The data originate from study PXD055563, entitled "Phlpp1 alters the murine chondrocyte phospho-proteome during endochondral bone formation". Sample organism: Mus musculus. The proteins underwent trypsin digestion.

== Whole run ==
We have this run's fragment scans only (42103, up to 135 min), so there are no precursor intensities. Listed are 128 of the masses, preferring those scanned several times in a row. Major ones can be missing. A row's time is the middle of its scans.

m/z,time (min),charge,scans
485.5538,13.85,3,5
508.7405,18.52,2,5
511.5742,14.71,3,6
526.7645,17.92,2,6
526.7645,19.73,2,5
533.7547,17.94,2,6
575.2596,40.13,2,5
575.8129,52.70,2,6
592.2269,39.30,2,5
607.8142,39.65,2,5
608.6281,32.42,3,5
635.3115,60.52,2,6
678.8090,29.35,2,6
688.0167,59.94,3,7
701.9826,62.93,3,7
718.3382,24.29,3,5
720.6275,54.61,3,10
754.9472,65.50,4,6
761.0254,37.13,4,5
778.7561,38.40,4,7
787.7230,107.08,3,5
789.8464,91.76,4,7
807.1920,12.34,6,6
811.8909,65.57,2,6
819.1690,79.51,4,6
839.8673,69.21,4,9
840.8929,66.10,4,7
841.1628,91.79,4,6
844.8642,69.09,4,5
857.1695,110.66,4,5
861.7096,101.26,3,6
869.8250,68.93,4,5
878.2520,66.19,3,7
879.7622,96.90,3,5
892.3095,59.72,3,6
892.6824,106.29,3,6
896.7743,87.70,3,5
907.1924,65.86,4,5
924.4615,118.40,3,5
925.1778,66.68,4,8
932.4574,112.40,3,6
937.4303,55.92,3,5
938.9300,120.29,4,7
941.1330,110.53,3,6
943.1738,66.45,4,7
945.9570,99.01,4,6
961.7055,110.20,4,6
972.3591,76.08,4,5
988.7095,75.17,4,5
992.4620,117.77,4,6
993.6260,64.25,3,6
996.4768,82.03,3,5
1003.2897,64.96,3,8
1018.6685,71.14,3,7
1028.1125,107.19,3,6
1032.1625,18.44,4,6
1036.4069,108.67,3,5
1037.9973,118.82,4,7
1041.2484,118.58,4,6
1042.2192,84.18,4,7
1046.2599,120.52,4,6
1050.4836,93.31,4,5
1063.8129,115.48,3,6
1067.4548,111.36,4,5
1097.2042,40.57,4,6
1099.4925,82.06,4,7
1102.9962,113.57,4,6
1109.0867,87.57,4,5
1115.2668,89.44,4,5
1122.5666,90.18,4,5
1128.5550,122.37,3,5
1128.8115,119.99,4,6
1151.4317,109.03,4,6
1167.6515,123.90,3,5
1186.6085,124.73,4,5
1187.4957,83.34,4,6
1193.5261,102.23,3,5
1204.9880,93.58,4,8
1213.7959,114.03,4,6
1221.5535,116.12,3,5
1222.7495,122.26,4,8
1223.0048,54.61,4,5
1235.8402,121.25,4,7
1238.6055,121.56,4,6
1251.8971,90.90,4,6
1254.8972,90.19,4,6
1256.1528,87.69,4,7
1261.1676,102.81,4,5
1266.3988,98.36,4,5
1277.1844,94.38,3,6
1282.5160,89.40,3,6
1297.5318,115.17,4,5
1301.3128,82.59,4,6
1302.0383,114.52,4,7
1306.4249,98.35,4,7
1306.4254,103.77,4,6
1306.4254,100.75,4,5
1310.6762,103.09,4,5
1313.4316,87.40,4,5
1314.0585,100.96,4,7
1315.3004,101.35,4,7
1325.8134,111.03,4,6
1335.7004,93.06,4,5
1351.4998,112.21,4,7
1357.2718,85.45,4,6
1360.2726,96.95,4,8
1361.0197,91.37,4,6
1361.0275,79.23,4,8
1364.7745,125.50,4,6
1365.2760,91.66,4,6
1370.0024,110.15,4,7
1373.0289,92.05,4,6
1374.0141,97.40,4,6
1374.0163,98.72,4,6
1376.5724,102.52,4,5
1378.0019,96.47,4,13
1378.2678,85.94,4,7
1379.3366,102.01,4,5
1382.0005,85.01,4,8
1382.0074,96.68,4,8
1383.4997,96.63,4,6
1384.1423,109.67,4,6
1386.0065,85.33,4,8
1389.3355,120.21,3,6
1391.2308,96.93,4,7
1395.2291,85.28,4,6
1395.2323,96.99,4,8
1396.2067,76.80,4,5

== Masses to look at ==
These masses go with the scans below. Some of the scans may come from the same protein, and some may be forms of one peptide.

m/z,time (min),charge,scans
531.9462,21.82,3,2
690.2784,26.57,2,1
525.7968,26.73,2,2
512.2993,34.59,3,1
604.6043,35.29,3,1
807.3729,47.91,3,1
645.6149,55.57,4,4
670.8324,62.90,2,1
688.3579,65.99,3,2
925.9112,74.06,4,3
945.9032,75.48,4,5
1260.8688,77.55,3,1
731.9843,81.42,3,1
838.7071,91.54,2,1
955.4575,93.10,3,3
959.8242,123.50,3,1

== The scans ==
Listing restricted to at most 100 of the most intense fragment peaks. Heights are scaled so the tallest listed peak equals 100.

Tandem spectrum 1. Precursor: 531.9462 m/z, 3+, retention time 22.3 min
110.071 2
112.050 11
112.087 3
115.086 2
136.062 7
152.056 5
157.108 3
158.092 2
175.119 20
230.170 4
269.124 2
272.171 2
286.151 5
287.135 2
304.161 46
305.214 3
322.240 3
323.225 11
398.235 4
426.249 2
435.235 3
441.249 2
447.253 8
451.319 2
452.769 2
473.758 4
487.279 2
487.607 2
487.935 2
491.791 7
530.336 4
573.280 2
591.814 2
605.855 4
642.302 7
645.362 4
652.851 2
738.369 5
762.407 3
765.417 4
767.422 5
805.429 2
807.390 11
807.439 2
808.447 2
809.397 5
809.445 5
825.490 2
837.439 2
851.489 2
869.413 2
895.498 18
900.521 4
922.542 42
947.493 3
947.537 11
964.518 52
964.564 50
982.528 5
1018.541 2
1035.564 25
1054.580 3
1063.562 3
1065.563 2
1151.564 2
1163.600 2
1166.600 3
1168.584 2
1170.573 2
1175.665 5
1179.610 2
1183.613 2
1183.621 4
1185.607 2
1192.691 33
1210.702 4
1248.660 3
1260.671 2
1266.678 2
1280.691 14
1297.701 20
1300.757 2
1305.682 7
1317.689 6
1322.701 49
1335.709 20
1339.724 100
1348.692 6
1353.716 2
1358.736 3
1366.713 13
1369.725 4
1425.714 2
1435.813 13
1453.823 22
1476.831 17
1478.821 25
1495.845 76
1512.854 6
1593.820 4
Likeliest peptide: (tmtpro)-S(ph)RDK(tmtpro)DER (prob. 0.90)
Assigned peaks: 112.087 [immonium R-NH3] | 157.108 [y1-H2O] | 158.092 [y1-NH3] | 175.119 [y1] | 286.151 [y2-H2O] | 287.135 [y2-NH3] | 304.161 [y2] | 305.214 [intact tag] | 426.249 [y4 2+] | 530.336 [b2-H3PO4] | 645.362 [b3-H3PO4] | 851.489 [y4] | 1192.691 [b5-H3PO4] | 1593.820 [parent]

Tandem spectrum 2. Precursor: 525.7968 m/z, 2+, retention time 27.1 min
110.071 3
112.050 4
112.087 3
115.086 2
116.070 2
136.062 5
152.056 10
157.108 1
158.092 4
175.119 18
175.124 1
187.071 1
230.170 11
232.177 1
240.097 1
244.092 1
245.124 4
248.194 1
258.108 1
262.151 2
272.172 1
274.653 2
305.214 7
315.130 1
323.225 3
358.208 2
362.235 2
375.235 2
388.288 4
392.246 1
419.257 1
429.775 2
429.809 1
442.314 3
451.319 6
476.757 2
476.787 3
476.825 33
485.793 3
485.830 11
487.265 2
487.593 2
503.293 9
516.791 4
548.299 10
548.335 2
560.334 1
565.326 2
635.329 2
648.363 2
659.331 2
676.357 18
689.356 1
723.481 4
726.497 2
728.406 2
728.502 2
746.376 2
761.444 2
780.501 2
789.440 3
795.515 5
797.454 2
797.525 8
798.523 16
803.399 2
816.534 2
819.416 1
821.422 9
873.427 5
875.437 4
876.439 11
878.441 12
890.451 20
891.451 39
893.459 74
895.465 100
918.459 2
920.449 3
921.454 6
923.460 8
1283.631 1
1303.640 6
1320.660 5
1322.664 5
Likeliest peptide: (tmtpro)-GGEQISR (prob. 0.90)
Assigned peaks: 112.087 [immonium R-NH3] | 157.108 [y1-H2O] | 158.092 [y1-NH3] | 175.119 [y1] | 245.124 [y2-NH3] | 262.151 [y2] | 305.214 [intact tag] | 358.208 [y3-NH3] | 362.235 [b1] | 375.235 [y3] | 419.257 [b2] | 503.293 [y4] | 516.791 [parent-H2O 2+] | 548.299 [b3] | 648.363 [a4] | 659.331 [b4-NH3] | 676.357 [b4] | 689.356 [y6] | 761.444 [a5] | 789.440 [b5]

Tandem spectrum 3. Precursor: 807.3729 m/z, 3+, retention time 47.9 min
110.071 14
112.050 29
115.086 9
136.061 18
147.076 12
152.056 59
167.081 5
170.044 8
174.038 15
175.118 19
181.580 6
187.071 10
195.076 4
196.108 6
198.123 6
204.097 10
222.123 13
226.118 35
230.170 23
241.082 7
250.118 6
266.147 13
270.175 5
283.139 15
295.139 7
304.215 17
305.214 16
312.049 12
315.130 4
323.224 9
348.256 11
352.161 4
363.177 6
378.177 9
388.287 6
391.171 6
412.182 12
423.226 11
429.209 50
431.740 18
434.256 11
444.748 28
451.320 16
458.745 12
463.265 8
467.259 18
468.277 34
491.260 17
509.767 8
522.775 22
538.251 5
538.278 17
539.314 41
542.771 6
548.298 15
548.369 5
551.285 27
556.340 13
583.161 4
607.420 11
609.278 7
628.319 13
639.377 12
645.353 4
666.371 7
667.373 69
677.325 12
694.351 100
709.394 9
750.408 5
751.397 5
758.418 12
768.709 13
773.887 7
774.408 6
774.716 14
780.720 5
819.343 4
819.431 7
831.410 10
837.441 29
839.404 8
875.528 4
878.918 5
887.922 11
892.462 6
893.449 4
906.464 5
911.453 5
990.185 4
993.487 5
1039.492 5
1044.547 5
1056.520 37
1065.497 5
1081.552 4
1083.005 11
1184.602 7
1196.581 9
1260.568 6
Likeliest peptide: (tmtpro)-YAQTS(ph)PQGM(ox)PQHPPAPQGQ (prob. 0.95)
Assigned peaks: 110.071 [immonium H] | 147.076 [y1] | 187.071 [y2-NH3] | 204.097 [y2] | 283.139 [internal PQG] | 305.214 [intact tag] | 315.130 [y3-NH3] | 363.177 [internal PQH] | 412.182 [y4-NH3] | 429.209 [y4] | 468.277 [b1] | 491.260 [internal PPAPQ] | 539.314 [b2] | 628.319 [internal PQHPPA] | 639.377 [a3] | 667.373 [b3] | 677.325 [y7-NH3] | 694.351 [y7] | 750.408 [b4-H2O] | 751.397 [b4-NH3] | 774.716 [parent-H3PO4 3+] | 831.410 [y8] | 837.441 [b5-H3PO4] | 1039.492 [y10-NH3] | 1056.520 [y10] | 1196.581 [y12-CH4SO] | 1260.568 [y12]

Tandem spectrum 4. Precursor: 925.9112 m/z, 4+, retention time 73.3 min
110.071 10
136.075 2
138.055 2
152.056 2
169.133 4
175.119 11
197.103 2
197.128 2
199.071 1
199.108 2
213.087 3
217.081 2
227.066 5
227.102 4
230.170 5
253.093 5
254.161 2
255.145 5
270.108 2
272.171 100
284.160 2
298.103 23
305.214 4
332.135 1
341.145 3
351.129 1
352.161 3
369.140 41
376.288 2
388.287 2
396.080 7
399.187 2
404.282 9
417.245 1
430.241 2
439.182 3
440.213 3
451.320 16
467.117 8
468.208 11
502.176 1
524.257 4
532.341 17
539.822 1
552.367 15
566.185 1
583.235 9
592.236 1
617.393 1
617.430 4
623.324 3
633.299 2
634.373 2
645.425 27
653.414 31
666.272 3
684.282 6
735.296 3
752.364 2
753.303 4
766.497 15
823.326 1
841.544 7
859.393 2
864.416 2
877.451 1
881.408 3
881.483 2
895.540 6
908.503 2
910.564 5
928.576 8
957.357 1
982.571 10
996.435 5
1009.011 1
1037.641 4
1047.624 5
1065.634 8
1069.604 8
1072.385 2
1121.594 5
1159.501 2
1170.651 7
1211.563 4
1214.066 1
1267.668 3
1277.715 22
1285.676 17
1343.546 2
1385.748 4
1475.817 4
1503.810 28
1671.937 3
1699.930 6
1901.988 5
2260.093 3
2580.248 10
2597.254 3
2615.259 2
Likeliest peptide: (tmtpro)-VQIPVSHPDPEPVSDNEDDS(ph)YDEEVHDPR (prob. 0.95)
Assigned peaks: 110.071 [immonium H] | 136.075 [immonium Y] | 169.133 [internal PV-CO] | 175.119 [y1] | 197.128 [internal PV] | 199.108 [internal PE-CO] | 213.087 [internal PD] | 227.102 [internal PE] | 253.093 [internal HD] | 254.161 [y2-H2O] | 255.145 [y2-NH3] | 272.171 [y2] | 284.160 [internal PVS] | 305.214 [intact tag] | 352.161 [internal VHD] | 376.288 [a1] | 399.187 [internal PVSD] | 404.282 [b1] | 439.182 [internal PDPE] | 524.257 [y4] | 532.341 [b2] | 617.430 [a3] | 623.324 [y5] | 633.299 [internal PVSHPD] | 645.425 [b3] | 752.364 [y6] | 841.544 [b5] | 881.408 [y7] | 910.564 [b6-H2O] | 928.576 [b6] | 996.435 [y8] | 1037.641 [a7] | 1047.624 [b7-H2O] | 1065.634 [b7] | 1159.501 [y9] | 1277.715 [b9] | 1343.546 [y11-H3PO4] | 1475.817 [a11] | 1503.810 [b11] | 1671.937 [a13] | 1699.930 [b13] | 1901.988 [b15] | 2260.093 [b18]

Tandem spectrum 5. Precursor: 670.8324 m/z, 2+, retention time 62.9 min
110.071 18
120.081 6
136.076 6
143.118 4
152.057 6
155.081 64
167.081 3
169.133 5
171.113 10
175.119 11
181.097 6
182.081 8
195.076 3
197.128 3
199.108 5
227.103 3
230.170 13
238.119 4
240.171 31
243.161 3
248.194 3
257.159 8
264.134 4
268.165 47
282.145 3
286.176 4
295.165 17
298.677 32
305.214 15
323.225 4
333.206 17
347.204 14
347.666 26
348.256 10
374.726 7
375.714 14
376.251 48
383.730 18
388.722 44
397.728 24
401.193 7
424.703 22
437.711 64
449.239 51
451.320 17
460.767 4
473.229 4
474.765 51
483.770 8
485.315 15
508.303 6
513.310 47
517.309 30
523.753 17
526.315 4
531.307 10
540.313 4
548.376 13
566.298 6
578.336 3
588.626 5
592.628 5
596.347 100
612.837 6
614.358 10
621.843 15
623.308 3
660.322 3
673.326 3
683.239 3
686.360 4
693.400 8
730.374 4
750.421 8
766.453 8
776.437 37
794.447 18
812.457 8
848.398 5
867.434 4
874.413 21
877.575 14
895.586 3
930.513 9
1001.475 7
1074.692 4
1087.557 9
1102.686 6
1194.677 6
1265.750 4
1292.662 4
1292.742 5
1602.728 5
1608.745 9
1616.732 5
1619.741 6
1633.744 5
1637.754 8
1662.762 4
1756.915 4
Likeliest peptide: (tmtpro)-AHT(ph)PTPGIY (prob. 0.98)
Assigned peaks: 110.071 [immonium H] | 136.076 [immonium Y] | 143.118 [internal GI-CO] | 155.081 [internal PG] | 171.113 [internal GI] | 181.097 [internal PT-H2O] | 182.081 [y1] | 199.108 [internal PT] | 268.165 [internal PGI] | 295.165 [y2] | 305.214 [intact tag] | 347.204 [b4-H3PO4 2+] | 348.256 [a1] | 376.251 [b1] | 397.728 [b5-H3PO4 2+] | 437.711 [b5-H2O 2+] | 449.239 [y4] | 474.765 [b7-H3PO4 2+] | 485.315 [a2] | 513.310 [b2] | 523.753 [b7 2+] | 531.307 [b8-H3PO4 2+] | 596.347 [b3-H3PO4] | 621.843 [parent-H3PO4 2+] | 693.400 [b4-H3PO4] | 730.374 [y7-H3PO4] | 794.447 [b5-H3PO4] | 867.434 [y8-H3PO4] | 874.413 [b5-H2O]

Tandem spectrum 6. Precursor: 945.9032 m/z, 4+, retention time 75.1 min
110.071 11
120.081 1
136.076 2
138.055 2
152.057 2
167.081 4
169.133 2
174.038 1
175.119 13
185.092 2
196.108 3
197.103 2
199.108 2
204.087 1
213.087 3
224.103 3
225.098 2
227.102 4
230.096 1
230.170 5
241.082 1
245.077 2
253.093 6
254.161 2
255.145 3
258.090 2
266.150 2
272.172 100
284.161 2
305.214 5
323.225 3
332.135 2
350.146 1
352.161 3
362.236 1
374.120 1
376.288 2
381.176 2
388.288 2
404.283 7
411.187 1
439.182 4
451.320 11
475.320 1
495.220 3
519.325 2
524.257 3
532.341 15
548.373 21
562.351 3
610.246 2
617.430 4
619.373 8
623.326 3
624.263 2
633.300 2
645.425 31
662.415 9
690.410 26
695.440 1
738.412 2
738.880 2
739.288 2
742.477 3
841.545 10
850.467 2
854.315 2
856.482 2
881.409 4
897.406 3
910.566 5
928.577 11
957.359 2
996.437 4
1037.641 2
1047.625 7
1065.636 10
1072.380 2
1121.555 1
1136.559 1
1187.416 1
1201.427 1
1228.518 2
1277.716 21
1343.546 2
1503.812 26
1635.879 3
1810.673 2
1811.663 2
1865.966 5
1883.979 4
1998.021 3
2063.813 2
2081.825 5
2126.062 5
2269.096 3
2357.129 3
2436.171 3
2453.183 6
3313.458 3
Compared with scan 4, the neutral mass is about 79.97 Da heavier. Shared peaks include scan 4's b9, b11, y1, y2, y4, y5, y7 and y8.
Likeliest peptide: (tmtpro)-VQIPVSHPDPEPVS(ph)DNEDDS(ph)YDEEVHDPR (prob. 0.98)
Assigned peaks: 110.071 [immonium H] | 136.076 [immonium Y] | 175.119 [y1] | 185.092 [internal PD-CO] | 197.103 [internal SH-CO] | 199.108 [internal PE-CO] | 213.087 [internal PD] | 225.098 [internal SH] | 227.102 [internal PE] | 245.077 [internal ED] | 253.093 [internal HD] | 254.161 [y2-H2O] | 255.145 [y2-NH3] | 266.150 [internal PVS-H2O] | 272.172 [y2] | 284.161 [internal PVS] | 305.214 [intact tag] | 350.146 [internal HPD] | 352.161 [internal VHD] | 374.120 [internal DEE] | 376.288 [a1] | 404.283 [b1] | 439.182 [internal PDPE] | 495.220 [internal EEVH] | 524.257 [y4] | 532.341 [b2] | 617.430 [a3] | 623.326 [y5] | 633.300 [internal PVSHPD] | 645.425 [b3] | 742.477 [b4] | 841.545 [b5] | 850.467 [b13 2+] | 881.409 [y7] | 910.566 [b6-H2O] | 928.577 [b6] | 996.437 [y8] | 1037.641 [a7] | 1047.625 [b7-H2O] | 1065.636 [b7] | 1121.555 [b18-H3PO4 2+] | 1228.518 [y10-H3PO4] | 1277.716 [b9] | 1343.546 [y11-H3PO4] | 1503.812 [b11] | 1883.979 [b15-H3PO4] | 1998.021 [b16-H3PO4] | 2357.129 [b19-H3PO4]

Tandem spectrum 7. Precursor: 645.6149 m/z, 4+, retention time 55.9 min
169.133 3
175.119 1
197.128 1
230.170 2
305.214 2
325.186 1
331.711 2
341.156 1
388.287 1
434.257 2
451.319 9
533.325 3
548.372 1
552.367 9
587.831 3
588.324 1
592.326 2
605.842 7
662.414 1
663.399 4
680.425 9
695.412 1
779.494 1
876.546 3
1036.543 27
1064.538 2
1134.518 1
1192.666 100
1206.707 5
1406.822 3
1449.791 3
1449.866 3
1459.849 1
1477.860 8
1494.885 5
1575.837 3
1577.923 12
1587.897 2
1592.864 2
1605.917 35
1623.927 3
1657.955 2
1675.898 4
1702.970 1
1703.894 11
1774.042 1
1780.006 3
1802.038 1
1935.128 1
Likeliest peptide: (tmtpro)-K(tmtpro)S(ph)REDLSAQPVQTK(tmtpro) (prob. 0.85) / (tmtpro)-K(tmtpro)SREDLS(ph)AQPVQTK(tmtpro) (prob. 0.15)
The fragments leave the site open.
Assigned peaks (best match): 305.214 [intact tag] | 325.186 [internal QPV] | 331.711 [y3-H2O 2+] | 451.319 [y1] | 552.367 [y2] | 662.414 [y3-H2O] | 663.399 [y3-NH3] | 680.425 [y3] | 779.494 [y4] | 876.546 [y5] | 1206.707 [b5-H3PO4] | 1406.822 [b7-H3PO4] | 1477.860 [b8-H3PO4] | 1575.837 [b8] | 1605.917 [b9-H3PO4] | 1675.898 [a9] | 1702.970 [b10-H3PO4] | 1703.894 [b9] | 1802.038 [b11-H3PO4]

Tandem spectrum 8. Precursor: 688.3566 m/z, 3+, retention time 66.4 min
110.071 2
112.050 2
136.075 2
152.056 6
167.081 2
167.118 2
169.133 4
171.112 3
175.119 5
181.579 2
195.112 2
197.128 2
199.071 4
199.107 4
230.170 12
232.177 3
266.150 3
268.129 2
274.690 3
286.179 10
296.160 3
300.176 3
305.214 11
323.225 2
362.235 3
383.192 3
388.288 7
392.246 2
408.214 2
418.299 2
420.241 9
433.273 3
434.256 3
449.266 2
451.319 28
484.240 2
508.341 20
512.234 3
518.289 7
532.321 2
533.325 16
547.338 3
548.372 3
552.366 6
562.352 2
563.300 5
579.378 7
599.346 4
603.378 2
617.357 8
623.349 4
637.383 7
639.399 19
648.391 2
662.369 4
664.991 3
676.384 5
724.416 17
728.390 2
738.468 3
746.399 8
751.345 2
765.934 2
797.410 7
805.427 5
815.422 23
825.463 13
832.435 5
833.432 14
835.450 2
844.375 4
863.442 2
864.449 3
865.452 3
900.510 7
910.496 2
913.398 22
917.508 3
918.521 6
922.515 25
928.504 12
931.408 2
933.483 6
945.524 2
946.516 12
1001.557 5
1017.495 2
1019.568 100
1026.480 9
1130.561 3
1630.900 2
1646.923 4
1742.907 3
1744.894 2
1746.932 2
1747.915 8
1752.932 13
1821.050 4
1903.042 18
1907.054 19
Likeliest peptide: (tmtpro)-GSS(ph)VESLPPTSEGK(tmtpro) (prob. 0.95)
Assigned peaks: 167.118 [internal PP-CO] | 171.112 [internal PT-CO] | 195.112 [internal PP] | 199.107 [internal PT] | 296.160 [internal PPT] | 305.214 [intact tag] | 362.235 [b1] | 383.192 [internal PPTS] | 449.266 [b2] | 451.319 [y1] | 508.341 [y2] | 512.234 [internal PPTSE] | 518.289 [b3-H3PO4] | 617.357 [b4-H3PO4] | 637.383 [y3] | 724.416 [y4] | 746.399 [b5-H3PO4] | 825.463 [y5] | 833.432 [b6-H3PO4] | 844.375 [b5] | 913.398 [b6-H2O] | 922.515 [y6] | 931.408 [b6] | 946.516 [b7-H3PO4] | 1001.557 [y7-H2O] | 1019.568 [y7] | 1026.480 [b7-H2O]

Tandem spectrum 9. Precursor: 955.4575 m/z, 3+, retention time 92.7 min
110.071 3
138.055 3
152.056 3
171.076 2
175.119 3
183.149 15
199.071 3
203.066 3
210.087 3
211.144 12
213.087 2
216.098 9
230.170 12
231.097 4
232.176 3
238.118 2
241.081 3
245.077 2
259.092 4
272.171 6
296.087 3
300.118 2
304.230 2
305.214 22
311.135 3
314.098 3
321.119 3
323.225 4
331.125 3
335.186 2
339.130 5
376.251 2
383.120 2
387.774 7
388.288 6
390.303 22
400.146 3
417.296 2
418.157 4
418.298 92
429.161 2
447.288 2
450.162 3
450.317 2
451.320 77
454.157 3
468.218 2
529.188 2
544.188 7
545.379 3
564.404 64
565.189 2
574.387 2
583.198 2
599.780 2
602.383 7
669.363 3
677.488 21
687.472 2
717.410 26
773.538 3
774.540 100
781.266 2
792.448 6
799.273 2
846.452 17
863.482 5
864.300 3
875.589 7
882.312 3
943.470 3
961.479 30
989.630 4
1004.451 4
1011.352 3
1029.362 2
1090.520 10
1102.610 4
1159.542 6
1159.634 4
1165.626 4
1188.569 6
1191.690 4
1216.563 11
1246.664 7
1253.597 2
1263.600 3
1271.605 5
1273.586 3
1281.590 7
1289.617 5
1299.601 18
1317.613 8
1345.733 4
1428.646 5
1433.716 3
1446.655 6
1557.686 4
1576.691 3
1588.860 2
Likeliest peptide: (tmtpro)-LPSDEDES(ph)GTEESDNTPLLK(tmtpro) (prob. 0.90) / (tmtpro)-LPSDEDESGT(ph)EESDNTPLLK(tmtpro) (prob. 0.10)
The fragments leave the site open.
Assigned peaks (best match): 183.149 [internal PL-CO] | 203.066 [internal SD] | 211.144 [internal PL] | 213.087 [internal TE-H2O] | 216.098 [internal NT] | 231.097 [internal TE] | 241.081 [internal EE-H2O] | 245.077 [internal DE] | 259.092 [internal EE] | 300.118 [internal PSD] | 305.214 [intact tag] | 331.125 [internal DNT] | 387.774 [y4 2+] | 390.303 [a1] | 418.157 [internal SDNT] | 418.298 [b1] | 429.161 [internal PSDE] | 451.320 [y1] | 544.188 [internal PSDED] | 564.404 [y2] | 574.387 [a3] | 602.383 [b3] | 677.488 [y3] | 717.410 [b4] | 774.540 [y4] | 846.452 [b5] | 875.589 [y5] | 943.470 [b6-H2O] | 961.479 [b6] | 989.630 [y6] | 1090.520 [b7] | 1159.542 [b8-H3PO4] | 1191.690 [y8] | 1216.563 [b9-H3PO4] | 1317.613 [b10-H3PO4] | 1446.655 [b11-H3PO4]

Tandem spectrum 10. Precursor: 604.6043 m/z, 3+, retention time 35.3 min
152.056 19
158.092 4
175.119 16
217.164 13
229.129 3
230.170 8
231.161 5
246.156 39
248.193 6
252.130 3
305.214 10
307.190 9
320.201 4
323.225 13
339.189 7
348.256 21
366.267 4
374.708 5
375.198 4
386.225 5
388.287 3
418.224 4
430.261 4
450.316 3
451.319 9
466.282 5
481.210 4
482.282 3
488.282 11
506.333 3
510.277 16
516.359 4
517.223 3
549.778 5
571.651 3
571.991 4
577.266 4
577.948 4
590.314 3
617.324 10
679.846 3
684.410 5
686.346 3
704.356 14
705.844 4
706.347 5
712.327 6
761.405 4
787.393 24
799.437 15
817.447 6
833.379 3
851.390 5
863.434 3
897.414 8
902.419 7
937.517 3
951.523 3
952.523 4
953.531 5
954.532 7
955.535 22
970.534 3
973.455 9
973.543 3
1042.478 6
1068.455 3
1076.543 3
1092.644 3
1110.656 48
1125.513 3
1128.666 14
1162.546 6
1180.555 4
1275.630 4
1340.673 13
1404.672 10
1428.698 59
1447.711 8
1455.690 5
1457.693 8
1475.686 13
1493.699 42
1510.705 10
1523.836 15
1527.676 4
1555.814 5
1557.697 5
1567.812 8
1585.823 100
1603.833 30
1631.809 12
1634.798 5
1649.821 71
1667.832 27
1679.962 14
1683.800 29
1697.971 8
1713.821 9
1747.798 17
Likeliest peptide: (tmtpro)-RM(ox)S(ph)ADM(ox)SEIEAR (prob. 0.90)
Assigned peaks: 158.092 [y1-NH3] | 175.119 [y1] | 229.129 [y2-NH3] | 231.161 [b1 2+] | 246.156 [y2] | 305.214 [intact tag] | 339.189 [b3-H3PO4 2+] | 374.708 [b4-H3PO4 2+] | 375.198 [y3] | 481.210 [b5 2+] | 488.282 [y4] | 617.324 [y5] | 686.346 [y6-H2O] | 704.356 [y6] | 787.393 [y7-CH4SO] | 833.379 [y7-H2O] | 851.390 [y7] | 863.434 [b5-H3PO4] | 897.414 [b5-CH4SO] | 902.419 [y8-CH4SO] | 973.455 [y9-CH4SO]

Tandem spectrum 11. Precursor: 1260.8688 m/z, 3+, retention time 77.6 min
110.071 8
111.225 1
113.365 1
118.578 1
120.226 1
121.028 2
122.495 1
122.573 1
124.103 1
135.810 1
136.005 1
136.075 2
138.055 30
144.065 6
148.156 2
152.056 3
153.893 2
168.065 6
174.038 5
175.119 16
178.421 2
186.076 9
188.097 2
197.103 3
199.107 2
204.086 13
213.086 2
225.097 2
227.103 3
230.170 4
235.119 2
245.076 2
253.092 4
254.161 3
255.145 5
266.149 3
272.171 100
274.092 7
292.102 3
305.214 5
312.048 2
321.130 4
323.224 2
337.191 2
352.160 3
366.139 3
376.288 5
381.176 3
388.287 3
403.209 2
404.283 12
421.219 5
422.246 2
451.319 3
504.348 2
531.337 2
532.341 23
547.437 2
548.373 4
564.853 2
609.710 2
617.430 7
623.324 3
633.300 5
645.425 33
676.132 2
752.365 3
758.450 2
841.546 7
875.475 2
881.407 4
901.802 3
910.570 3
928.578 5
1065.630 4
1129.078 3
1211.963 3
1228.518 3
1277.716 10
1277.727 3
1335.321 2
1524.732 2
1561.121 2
The same neutral mass as scan 6, in a different charge state, but 2 min later. Shared peaks include scan 6's b5, b6, b7, b9, y1, y2, y5 and y7.
Likeliest peptide: (tmtpro)-VQIPVSHPDPEPVS(ph)DNEDDS(ph)YDEEVHDPR (prob. 0.80) / something unlisted (prob. 0.20)
Assigned peaks: 110.071 [immonium H] | 136.075 [immonium Y] | 175.119 [y1] | 197.103 [internal SH-CO] | 199.107 [internal PE-CO] | 213.086 [internal PD] | 225.097 [internal SH] | 227.103 [internal PE] | 235.119 [internal HP] | 245.076 [internal ED] | 253.092 [internal HD] | 254.161 [y2-H2O] | 255.145 [y2-NH3] | 272.171 [y2] | 305.214 [intact tag] | 352.160 [internal VHD] | 376.288 [a1] | 404.283 [b1] | 421.219 [internal PVSH] | 504.348 [a2] | 532.341 [b2] | 617.430 [a3] | 623.324 [y5] | 633.300 [internal PVSHPD] | 645.425 [b3] | 752.365 [y6] | 841.546 [b5] | 881.407 [y7] | 910.570 [b6-H2O] | 928.578 [b6] | 1065.630 [b7] | 1228.518 [y10-H3PO4] | 1277.716 [b9]

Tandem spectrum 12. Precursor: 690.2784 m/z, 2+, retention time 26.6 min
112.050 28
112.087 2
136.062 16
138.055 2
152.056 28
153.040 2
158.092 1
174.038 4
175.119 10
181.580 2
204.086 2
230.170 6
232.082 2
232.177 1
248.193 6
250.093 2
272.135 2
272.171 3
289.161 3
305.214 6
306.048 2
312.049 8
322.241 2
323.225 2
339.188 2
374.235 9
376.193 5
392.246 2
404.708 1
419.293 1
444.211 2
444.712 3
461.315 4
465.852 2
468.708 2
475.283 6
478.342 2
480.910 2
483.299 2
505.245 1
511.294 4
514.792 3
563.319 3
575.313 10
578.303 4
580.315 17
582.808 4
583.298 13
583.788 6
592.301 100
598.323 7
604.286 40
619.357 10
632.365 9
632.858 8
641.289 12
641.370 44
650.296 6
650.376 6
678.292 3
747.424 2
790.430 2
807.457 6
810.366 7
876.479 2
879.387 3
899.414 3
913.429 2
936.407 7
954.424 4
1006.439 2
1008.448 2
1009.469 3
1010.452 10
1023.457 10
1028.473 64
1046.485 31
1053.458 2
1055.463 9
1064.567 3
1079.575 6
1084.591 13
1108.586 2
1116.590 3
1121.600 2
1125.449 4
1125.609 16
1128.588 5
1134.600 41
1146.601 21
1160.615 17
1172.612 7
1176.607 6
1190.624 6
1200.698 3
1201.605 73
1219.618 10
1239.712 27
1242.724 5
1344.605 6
Likeliest peptide: (tmtpro)-S(ph)HS(ph)PMSNR (prob. 0.90)
Assigned peaks: 112.087 [immonium R-NH3] | 158.092 [y1-NH3] | 175.119 [y1] | 272.135 [y2-NH3] | 289.161 [y2] | 305.214 [intact tag] | 376.193 [y3] | 444.211 [a1] | 511.294 [b2-H3PO4] | 604.286 [y5] | 641.289 [parent-H3PO4 2+] | 678.292 [b3-H3PO4] | 810.366 [y7-H3PO4]

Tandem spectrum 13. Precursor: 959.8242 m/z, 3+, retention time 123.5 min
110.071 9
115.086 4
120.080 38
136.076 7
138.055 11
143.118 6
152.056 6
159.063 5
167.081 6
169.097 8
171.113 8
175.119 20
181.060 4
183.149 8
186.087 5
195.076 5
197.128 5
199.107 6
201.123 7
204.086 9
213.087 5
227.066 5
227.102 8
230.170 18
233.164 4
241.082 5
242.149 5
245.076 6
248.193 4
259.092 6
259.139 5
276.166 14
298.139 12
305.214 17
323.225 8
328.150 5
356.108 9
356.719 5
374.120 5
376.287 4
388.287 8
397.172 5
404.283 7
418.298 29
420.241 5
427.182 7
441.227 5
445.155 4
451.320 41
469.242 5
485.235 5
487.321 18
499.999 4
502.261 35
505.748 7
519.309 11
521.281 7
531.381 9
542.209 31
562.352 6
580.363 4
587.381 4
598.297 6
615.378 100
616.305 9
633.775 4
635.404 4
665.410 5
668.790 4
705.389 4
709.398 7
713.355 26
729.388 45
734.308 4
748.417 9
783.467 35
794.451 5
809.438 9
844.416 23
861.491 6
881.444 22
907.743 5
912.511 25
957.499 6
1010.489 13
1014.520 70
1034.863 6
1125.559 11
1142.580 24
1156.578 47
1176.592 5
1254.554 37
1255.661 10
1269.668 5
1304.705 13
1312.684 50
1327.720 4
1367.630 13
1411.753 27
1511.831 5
Likeliest peptide: (tmtpro)-LS(ph)QPAEEDLVVGLQGLDLNPETR (prob. 0.99)
Assigned peaks: 143.118 [internal GL-CO] | 169.097 [internal PA] | 171.113 [internal GL] | 175.119 [y1] | 186.087 [internal QG] | 199.107 [internal PE-CO] | 227.066 [internal ED-H2O] | 227.102 [internal PE] | 241.082 [internal EE-H2O] | 242.149 [internal LQ] | 245.076 [internal ED] | 259.092 [internal EE] | 259.139 [y2-NH3] | 276.166 [y2] | 298.139 [internal PAE] | 305.214 [intact tag] | 328.150 [internal PET] | 356.108 [internal EED-H2O] | 374.120 [internal EED] | 418.298 [b1] | 427.182 [internal PAEE] | 445.155 [internal AEED] | 485.235 [y4-NH3] | 487.321 [b2-H3PO4] | 502.261 [y4] | 542.209 [internal PAEED] | 598.297 [y5-H2O] | 615.378 [b3-H3PO4] | 616.305 [y5] | 713.355 [b3] | 729.388 [y6] | 783.467 [b5-H3PO4] | 844.416 [y7] | 881.444 [b5] | 912.511 [b6-H3PO4] | 957.499 [y8] | 1010.489 [b6] | 1014.520 [y9] | 1125.559 [y10-NH3] | 1142.580 [y10] | 1156.578 [b8-H3PO4] | 1254.554 [b8] | 1255.661 [y11] | 1269.668 [b9-H3PO4] | 1312.684 [y12] | 1367.630 [b9] | 1411.753 [y13]

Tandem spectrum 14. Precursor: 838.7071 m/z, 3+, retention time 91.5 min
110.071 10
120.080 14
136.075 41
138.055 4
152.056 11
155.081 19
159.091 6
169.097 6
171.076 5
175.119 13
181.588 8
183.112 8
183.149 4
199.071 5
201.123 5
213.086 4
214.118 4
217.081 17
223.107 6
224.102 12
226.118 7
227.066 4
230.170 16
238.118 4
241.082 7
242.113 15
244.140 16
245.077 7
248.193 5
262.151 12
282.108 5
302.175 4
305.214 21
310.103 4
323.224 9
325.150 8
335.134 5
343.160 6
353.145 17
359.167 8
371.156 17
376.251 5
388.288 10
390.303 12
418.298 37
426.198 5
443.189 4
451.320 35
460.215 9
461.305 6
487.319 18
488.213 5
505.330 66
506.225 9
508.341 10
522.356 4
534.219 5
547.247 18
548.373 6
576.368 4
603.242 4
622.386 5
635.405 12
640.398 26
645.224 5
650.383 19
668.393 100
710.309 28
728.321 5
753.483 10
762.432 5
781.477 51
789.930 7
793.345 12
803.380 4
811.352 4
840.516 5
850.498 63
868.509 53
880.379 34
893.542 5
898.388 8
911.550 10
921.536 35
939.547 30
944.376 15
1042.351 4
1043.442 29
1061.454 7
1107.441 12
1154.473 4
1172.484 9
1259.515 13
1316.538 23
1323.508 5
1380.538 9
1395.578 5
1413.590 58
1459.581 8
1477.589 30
Likeliest peptide: (tmtpro)-LSYLSAPGSEYSM(ox)YSTDS(ph)R (prob. 0.65) / (tmtpro)-LSYLSAPGSEYSM(ox)YST(ph)DSR (prob. 0.25) / (tmtpro)-LSYLSAPGSEYSM(ox)YS(ph)TDSR (prob. 0.05)
The fragments leave the site open.
Assigned peaks (best match): 136.075 [immonium Y] | 155.081 [internal PG] | 169.097 [internal AP] | 175.119 [y1] | 183.112 [internal LS-H2O] | 199.071 [internal SE-H2O] | 201.123 [internal LS] | 217.081 [internal SE] | 224.102 [internal PGS-H2O] | 226.118 [internal APG] | 242.113 [internal PGS] | 244.140 [y2-H3PO4] | 305.214 [intact tag] | 359.167 [y3-H3PO4] | 371.156 [internal PGSE] | 390.303 [a1] | 418.298 [b1] | 460.215 [y4-H3PO4] | 487.319 [b2-H2O] | 505.330 [b2] | 534.219 [internal PGSEY] | 547.247 [y5-H3PO4] | 640.398 [a3] | 645.224 [y5] | 650.383 [b3-H2O] | 668.393 [b3] | 710.309 [y6-H3PO4] | 753.483 [a4] | 781.477 [b4] | 840.516 [a5] | 850.498 [b5-H2O] | 868.509 [b5] | 911.550 [a6] | 921.536 [b6-H2O] | 939.547 [b6] | 944.376 [y8-H3PO4] | 1042.351 [y8] | 1107.441 [y9-H3PO4] | 1323.508 [y11-H3PO4] | 1380.538 [y12-H3PO4] | 1477.589 [y13-H3PO4]

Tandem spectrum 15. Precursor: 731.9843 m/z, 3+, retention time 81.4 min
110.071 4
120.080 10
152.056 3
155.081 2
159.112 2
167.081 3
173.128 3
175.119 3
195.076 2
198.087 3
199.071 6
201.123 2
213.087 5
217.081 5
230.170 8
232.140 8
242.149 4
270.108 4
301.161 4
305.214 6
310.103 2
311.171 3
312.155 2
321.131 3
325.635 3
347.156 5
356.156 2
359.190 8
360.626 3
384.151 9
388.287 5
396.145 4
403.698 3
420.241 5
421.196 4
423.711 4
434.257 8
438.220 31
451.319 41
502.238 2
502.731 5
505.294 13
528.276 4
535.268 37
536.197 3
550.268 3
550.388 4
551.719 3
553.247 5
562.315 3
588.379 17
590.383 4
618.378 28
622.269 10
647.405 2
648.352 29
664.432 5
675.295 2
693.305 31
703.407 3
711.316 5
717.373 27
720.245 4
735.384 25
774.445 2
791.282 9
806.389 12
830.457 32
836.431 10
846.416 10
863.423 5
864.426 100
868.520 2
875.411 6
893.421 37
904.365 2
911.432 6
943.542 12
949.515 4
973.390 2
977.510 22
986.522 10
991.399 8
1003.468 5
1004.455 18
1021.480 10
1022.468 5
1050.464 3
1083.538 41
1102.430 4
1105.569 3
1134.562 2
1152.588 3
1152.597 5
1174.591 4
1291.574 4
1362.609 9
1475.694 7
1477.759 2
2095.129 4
Likeliest peptide: (tmtpro)-DDISEIQSLAS(ph)DHS(ph)GR (prob. 0.99)
Assigned peaks: 110.071 [immonium H] | 175.119 [y1] | 232.140 [y2] | 301.161 [y3-H3PO4] | 305.214 [intact tag] | 360.626 [y6-H3PO4 2+] | 396.145 [y7-H3PO4 2+] | 420.241 [b1] | 438.220 [y4-H3PO4] | 535.268 [b2] | 536.197 [y4] | 553.247 [y5-H3PO4] | 648.352 [b3] | 717.373 [b4-H2O] | 720.245 [y6-H3PO4] | 735.384 [b4] | 791.282 [y7-H3PO4] | 836.431 [a5] | 846.416 [b5-H2O] | 864.426 [b5] | 904.365 [y8-H3PO4] | 949.515 [a6] | 973.390 [b14-NH3 2+] | 977.510 [b6] | 991.399 [y9-H3PO4] | 1105.569 [b7] | 1174.591 [b8-H2O]

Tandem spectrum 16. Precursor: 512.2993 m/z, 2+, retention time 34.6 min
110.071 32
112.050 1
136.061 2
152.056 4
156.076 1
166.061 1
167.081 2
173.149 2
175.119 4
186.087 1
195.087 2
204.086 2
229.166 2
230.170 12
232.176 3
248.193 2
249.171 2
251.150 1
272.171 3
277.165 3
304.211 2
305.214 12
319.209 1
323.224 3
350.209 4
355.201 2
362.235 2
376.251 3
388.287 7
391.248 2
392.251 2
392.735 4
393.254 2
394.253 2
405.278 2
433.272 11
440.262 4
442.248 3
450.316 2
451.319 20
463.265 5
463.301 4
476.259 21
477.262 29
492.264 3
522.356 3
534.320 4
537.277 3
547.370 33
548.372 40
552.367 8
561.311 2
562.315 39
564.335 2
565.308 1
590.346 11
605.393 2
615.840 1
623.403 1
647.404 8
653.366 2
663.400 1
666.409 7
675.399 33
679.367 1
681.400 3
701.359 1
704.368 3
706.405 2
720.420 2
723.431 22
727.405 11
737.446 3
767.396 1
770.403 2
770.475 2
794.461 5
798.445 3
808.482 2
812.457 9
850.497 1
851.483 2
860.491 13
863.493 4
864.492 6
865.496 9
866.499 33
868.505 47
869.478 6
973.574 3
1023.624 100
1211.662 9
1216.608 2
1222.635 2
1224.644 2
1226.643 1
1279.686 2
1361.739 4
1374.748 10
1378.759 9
Likeliest peptide: (tmtpro)-AGTFAPR (prob. 0.90)
Assigned peaks: 175.119 [y1] | 272.171 [y2] | 305.214 [intact tag] | 376.251 [b1] | 405.278 [a2] | 433.272 [b2] | 534.320 [b3]

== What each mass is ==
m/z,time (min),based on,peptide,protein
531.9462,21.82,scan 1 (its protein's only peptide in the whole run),(tmtpro)-S(ph)RDK(tmtpro)DER,Snrnp70 (rests on one peptide)
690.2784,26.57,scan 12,(tmtpro)-S(ph)HS(ph)PMSNR,Tra2a
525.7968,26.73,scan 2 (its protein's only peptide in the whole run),(tmtpro)-GGEQISR,Fubp1 (rests on one peptide)
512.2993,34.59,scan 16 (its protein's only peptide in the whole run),(tmtpro)-AGTFAPR,Uncharacterized protein (Q3UUK7) (rests on one peptide)
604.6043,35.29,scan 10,(tmtpro)-RM(ox)S(ph)ADM(ox)SEIEAR,Map3k7
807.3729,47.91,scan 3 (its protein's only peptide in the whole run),(tmtpro)-YAQTS(ph)PQGM(ox)PQHPPAPQGQ,Fubp1 (rests on one peptide)
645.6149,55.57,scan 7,(tmtpro)-K(tmtpro)S(ph)REDLSAQPVQTK(tmtpro) (site uncertain),Tjp1
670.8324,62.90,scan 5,(tmtpro)-AHT(ph)PTPGIY,Tra2a
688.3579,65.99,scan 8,(tmtpro)-GSS(ph)VESLPPTSEGK(tmtpro),Map3k7
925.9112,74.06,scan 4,(tmtpro)-VQIPVSHPDPEPVSDNEDDS(ph)YDEEVHDPR,Tjp1
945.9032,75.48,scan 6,(tmtpro)-VQIPVSHPDPEPVS(ph)DNEDDS(ph)YDEEVHDPR,Tjp1
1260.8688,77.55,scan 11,(tmtpro)-VQIPVSHPDPEPVS(ph)DNEDDS(ph)YDEEVHDPR (uncertain),"Tjp1, if the peptide is right"
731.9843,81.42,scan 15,(tmtpro)-DDISEIQSLAS(ph)DHS(ph)GR,Tjp1
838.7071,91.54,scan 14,(tmtpro)-LSYLSAPGSEYSM(ox)YSTDS(ph)R (site uncertain),Tjp1
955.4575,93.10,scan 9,(tmtpro)-LPSDEDES(ph)GTEESDNTPLLK(tmtpro) (site uncertain),Kidins220
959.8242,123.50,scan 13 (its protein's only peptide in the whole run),(tmtpro)-LS(ph)QPAEEDLVVGLQGLDLNPETR,Hdac6 (rests on one peptide)

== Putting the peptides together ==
- Scans 2 and 3: 2 peptides of Far upstream element-binding protein 1 (Fubp1, A0A0G2JGW9). These scans cover residues 115-121 and 625-643 of its 643 residues.
- Scans 4, 6, 7, 14 and 15: 4 peptides of Tight junction protein 1 (Tjp1, P39447). These scans cover residues 112-140, 287-302, 616-629 and 820-838 of its 1745 residues. Scan 11 may belong here too.
- Scans 5 and 12: 2 peptides of Transformer-2 protein homolog alpha (Tra2a, Q6PFR5). These scans cover residues 96-103 and 198-206 of its 281 residues.
- Scans 8 and 10: 2 peptides of Mitogen-activated protein kinase kinase kinase 7 (Map3k7, Q62073). These scans cover residues 373-398 of its 579 residues.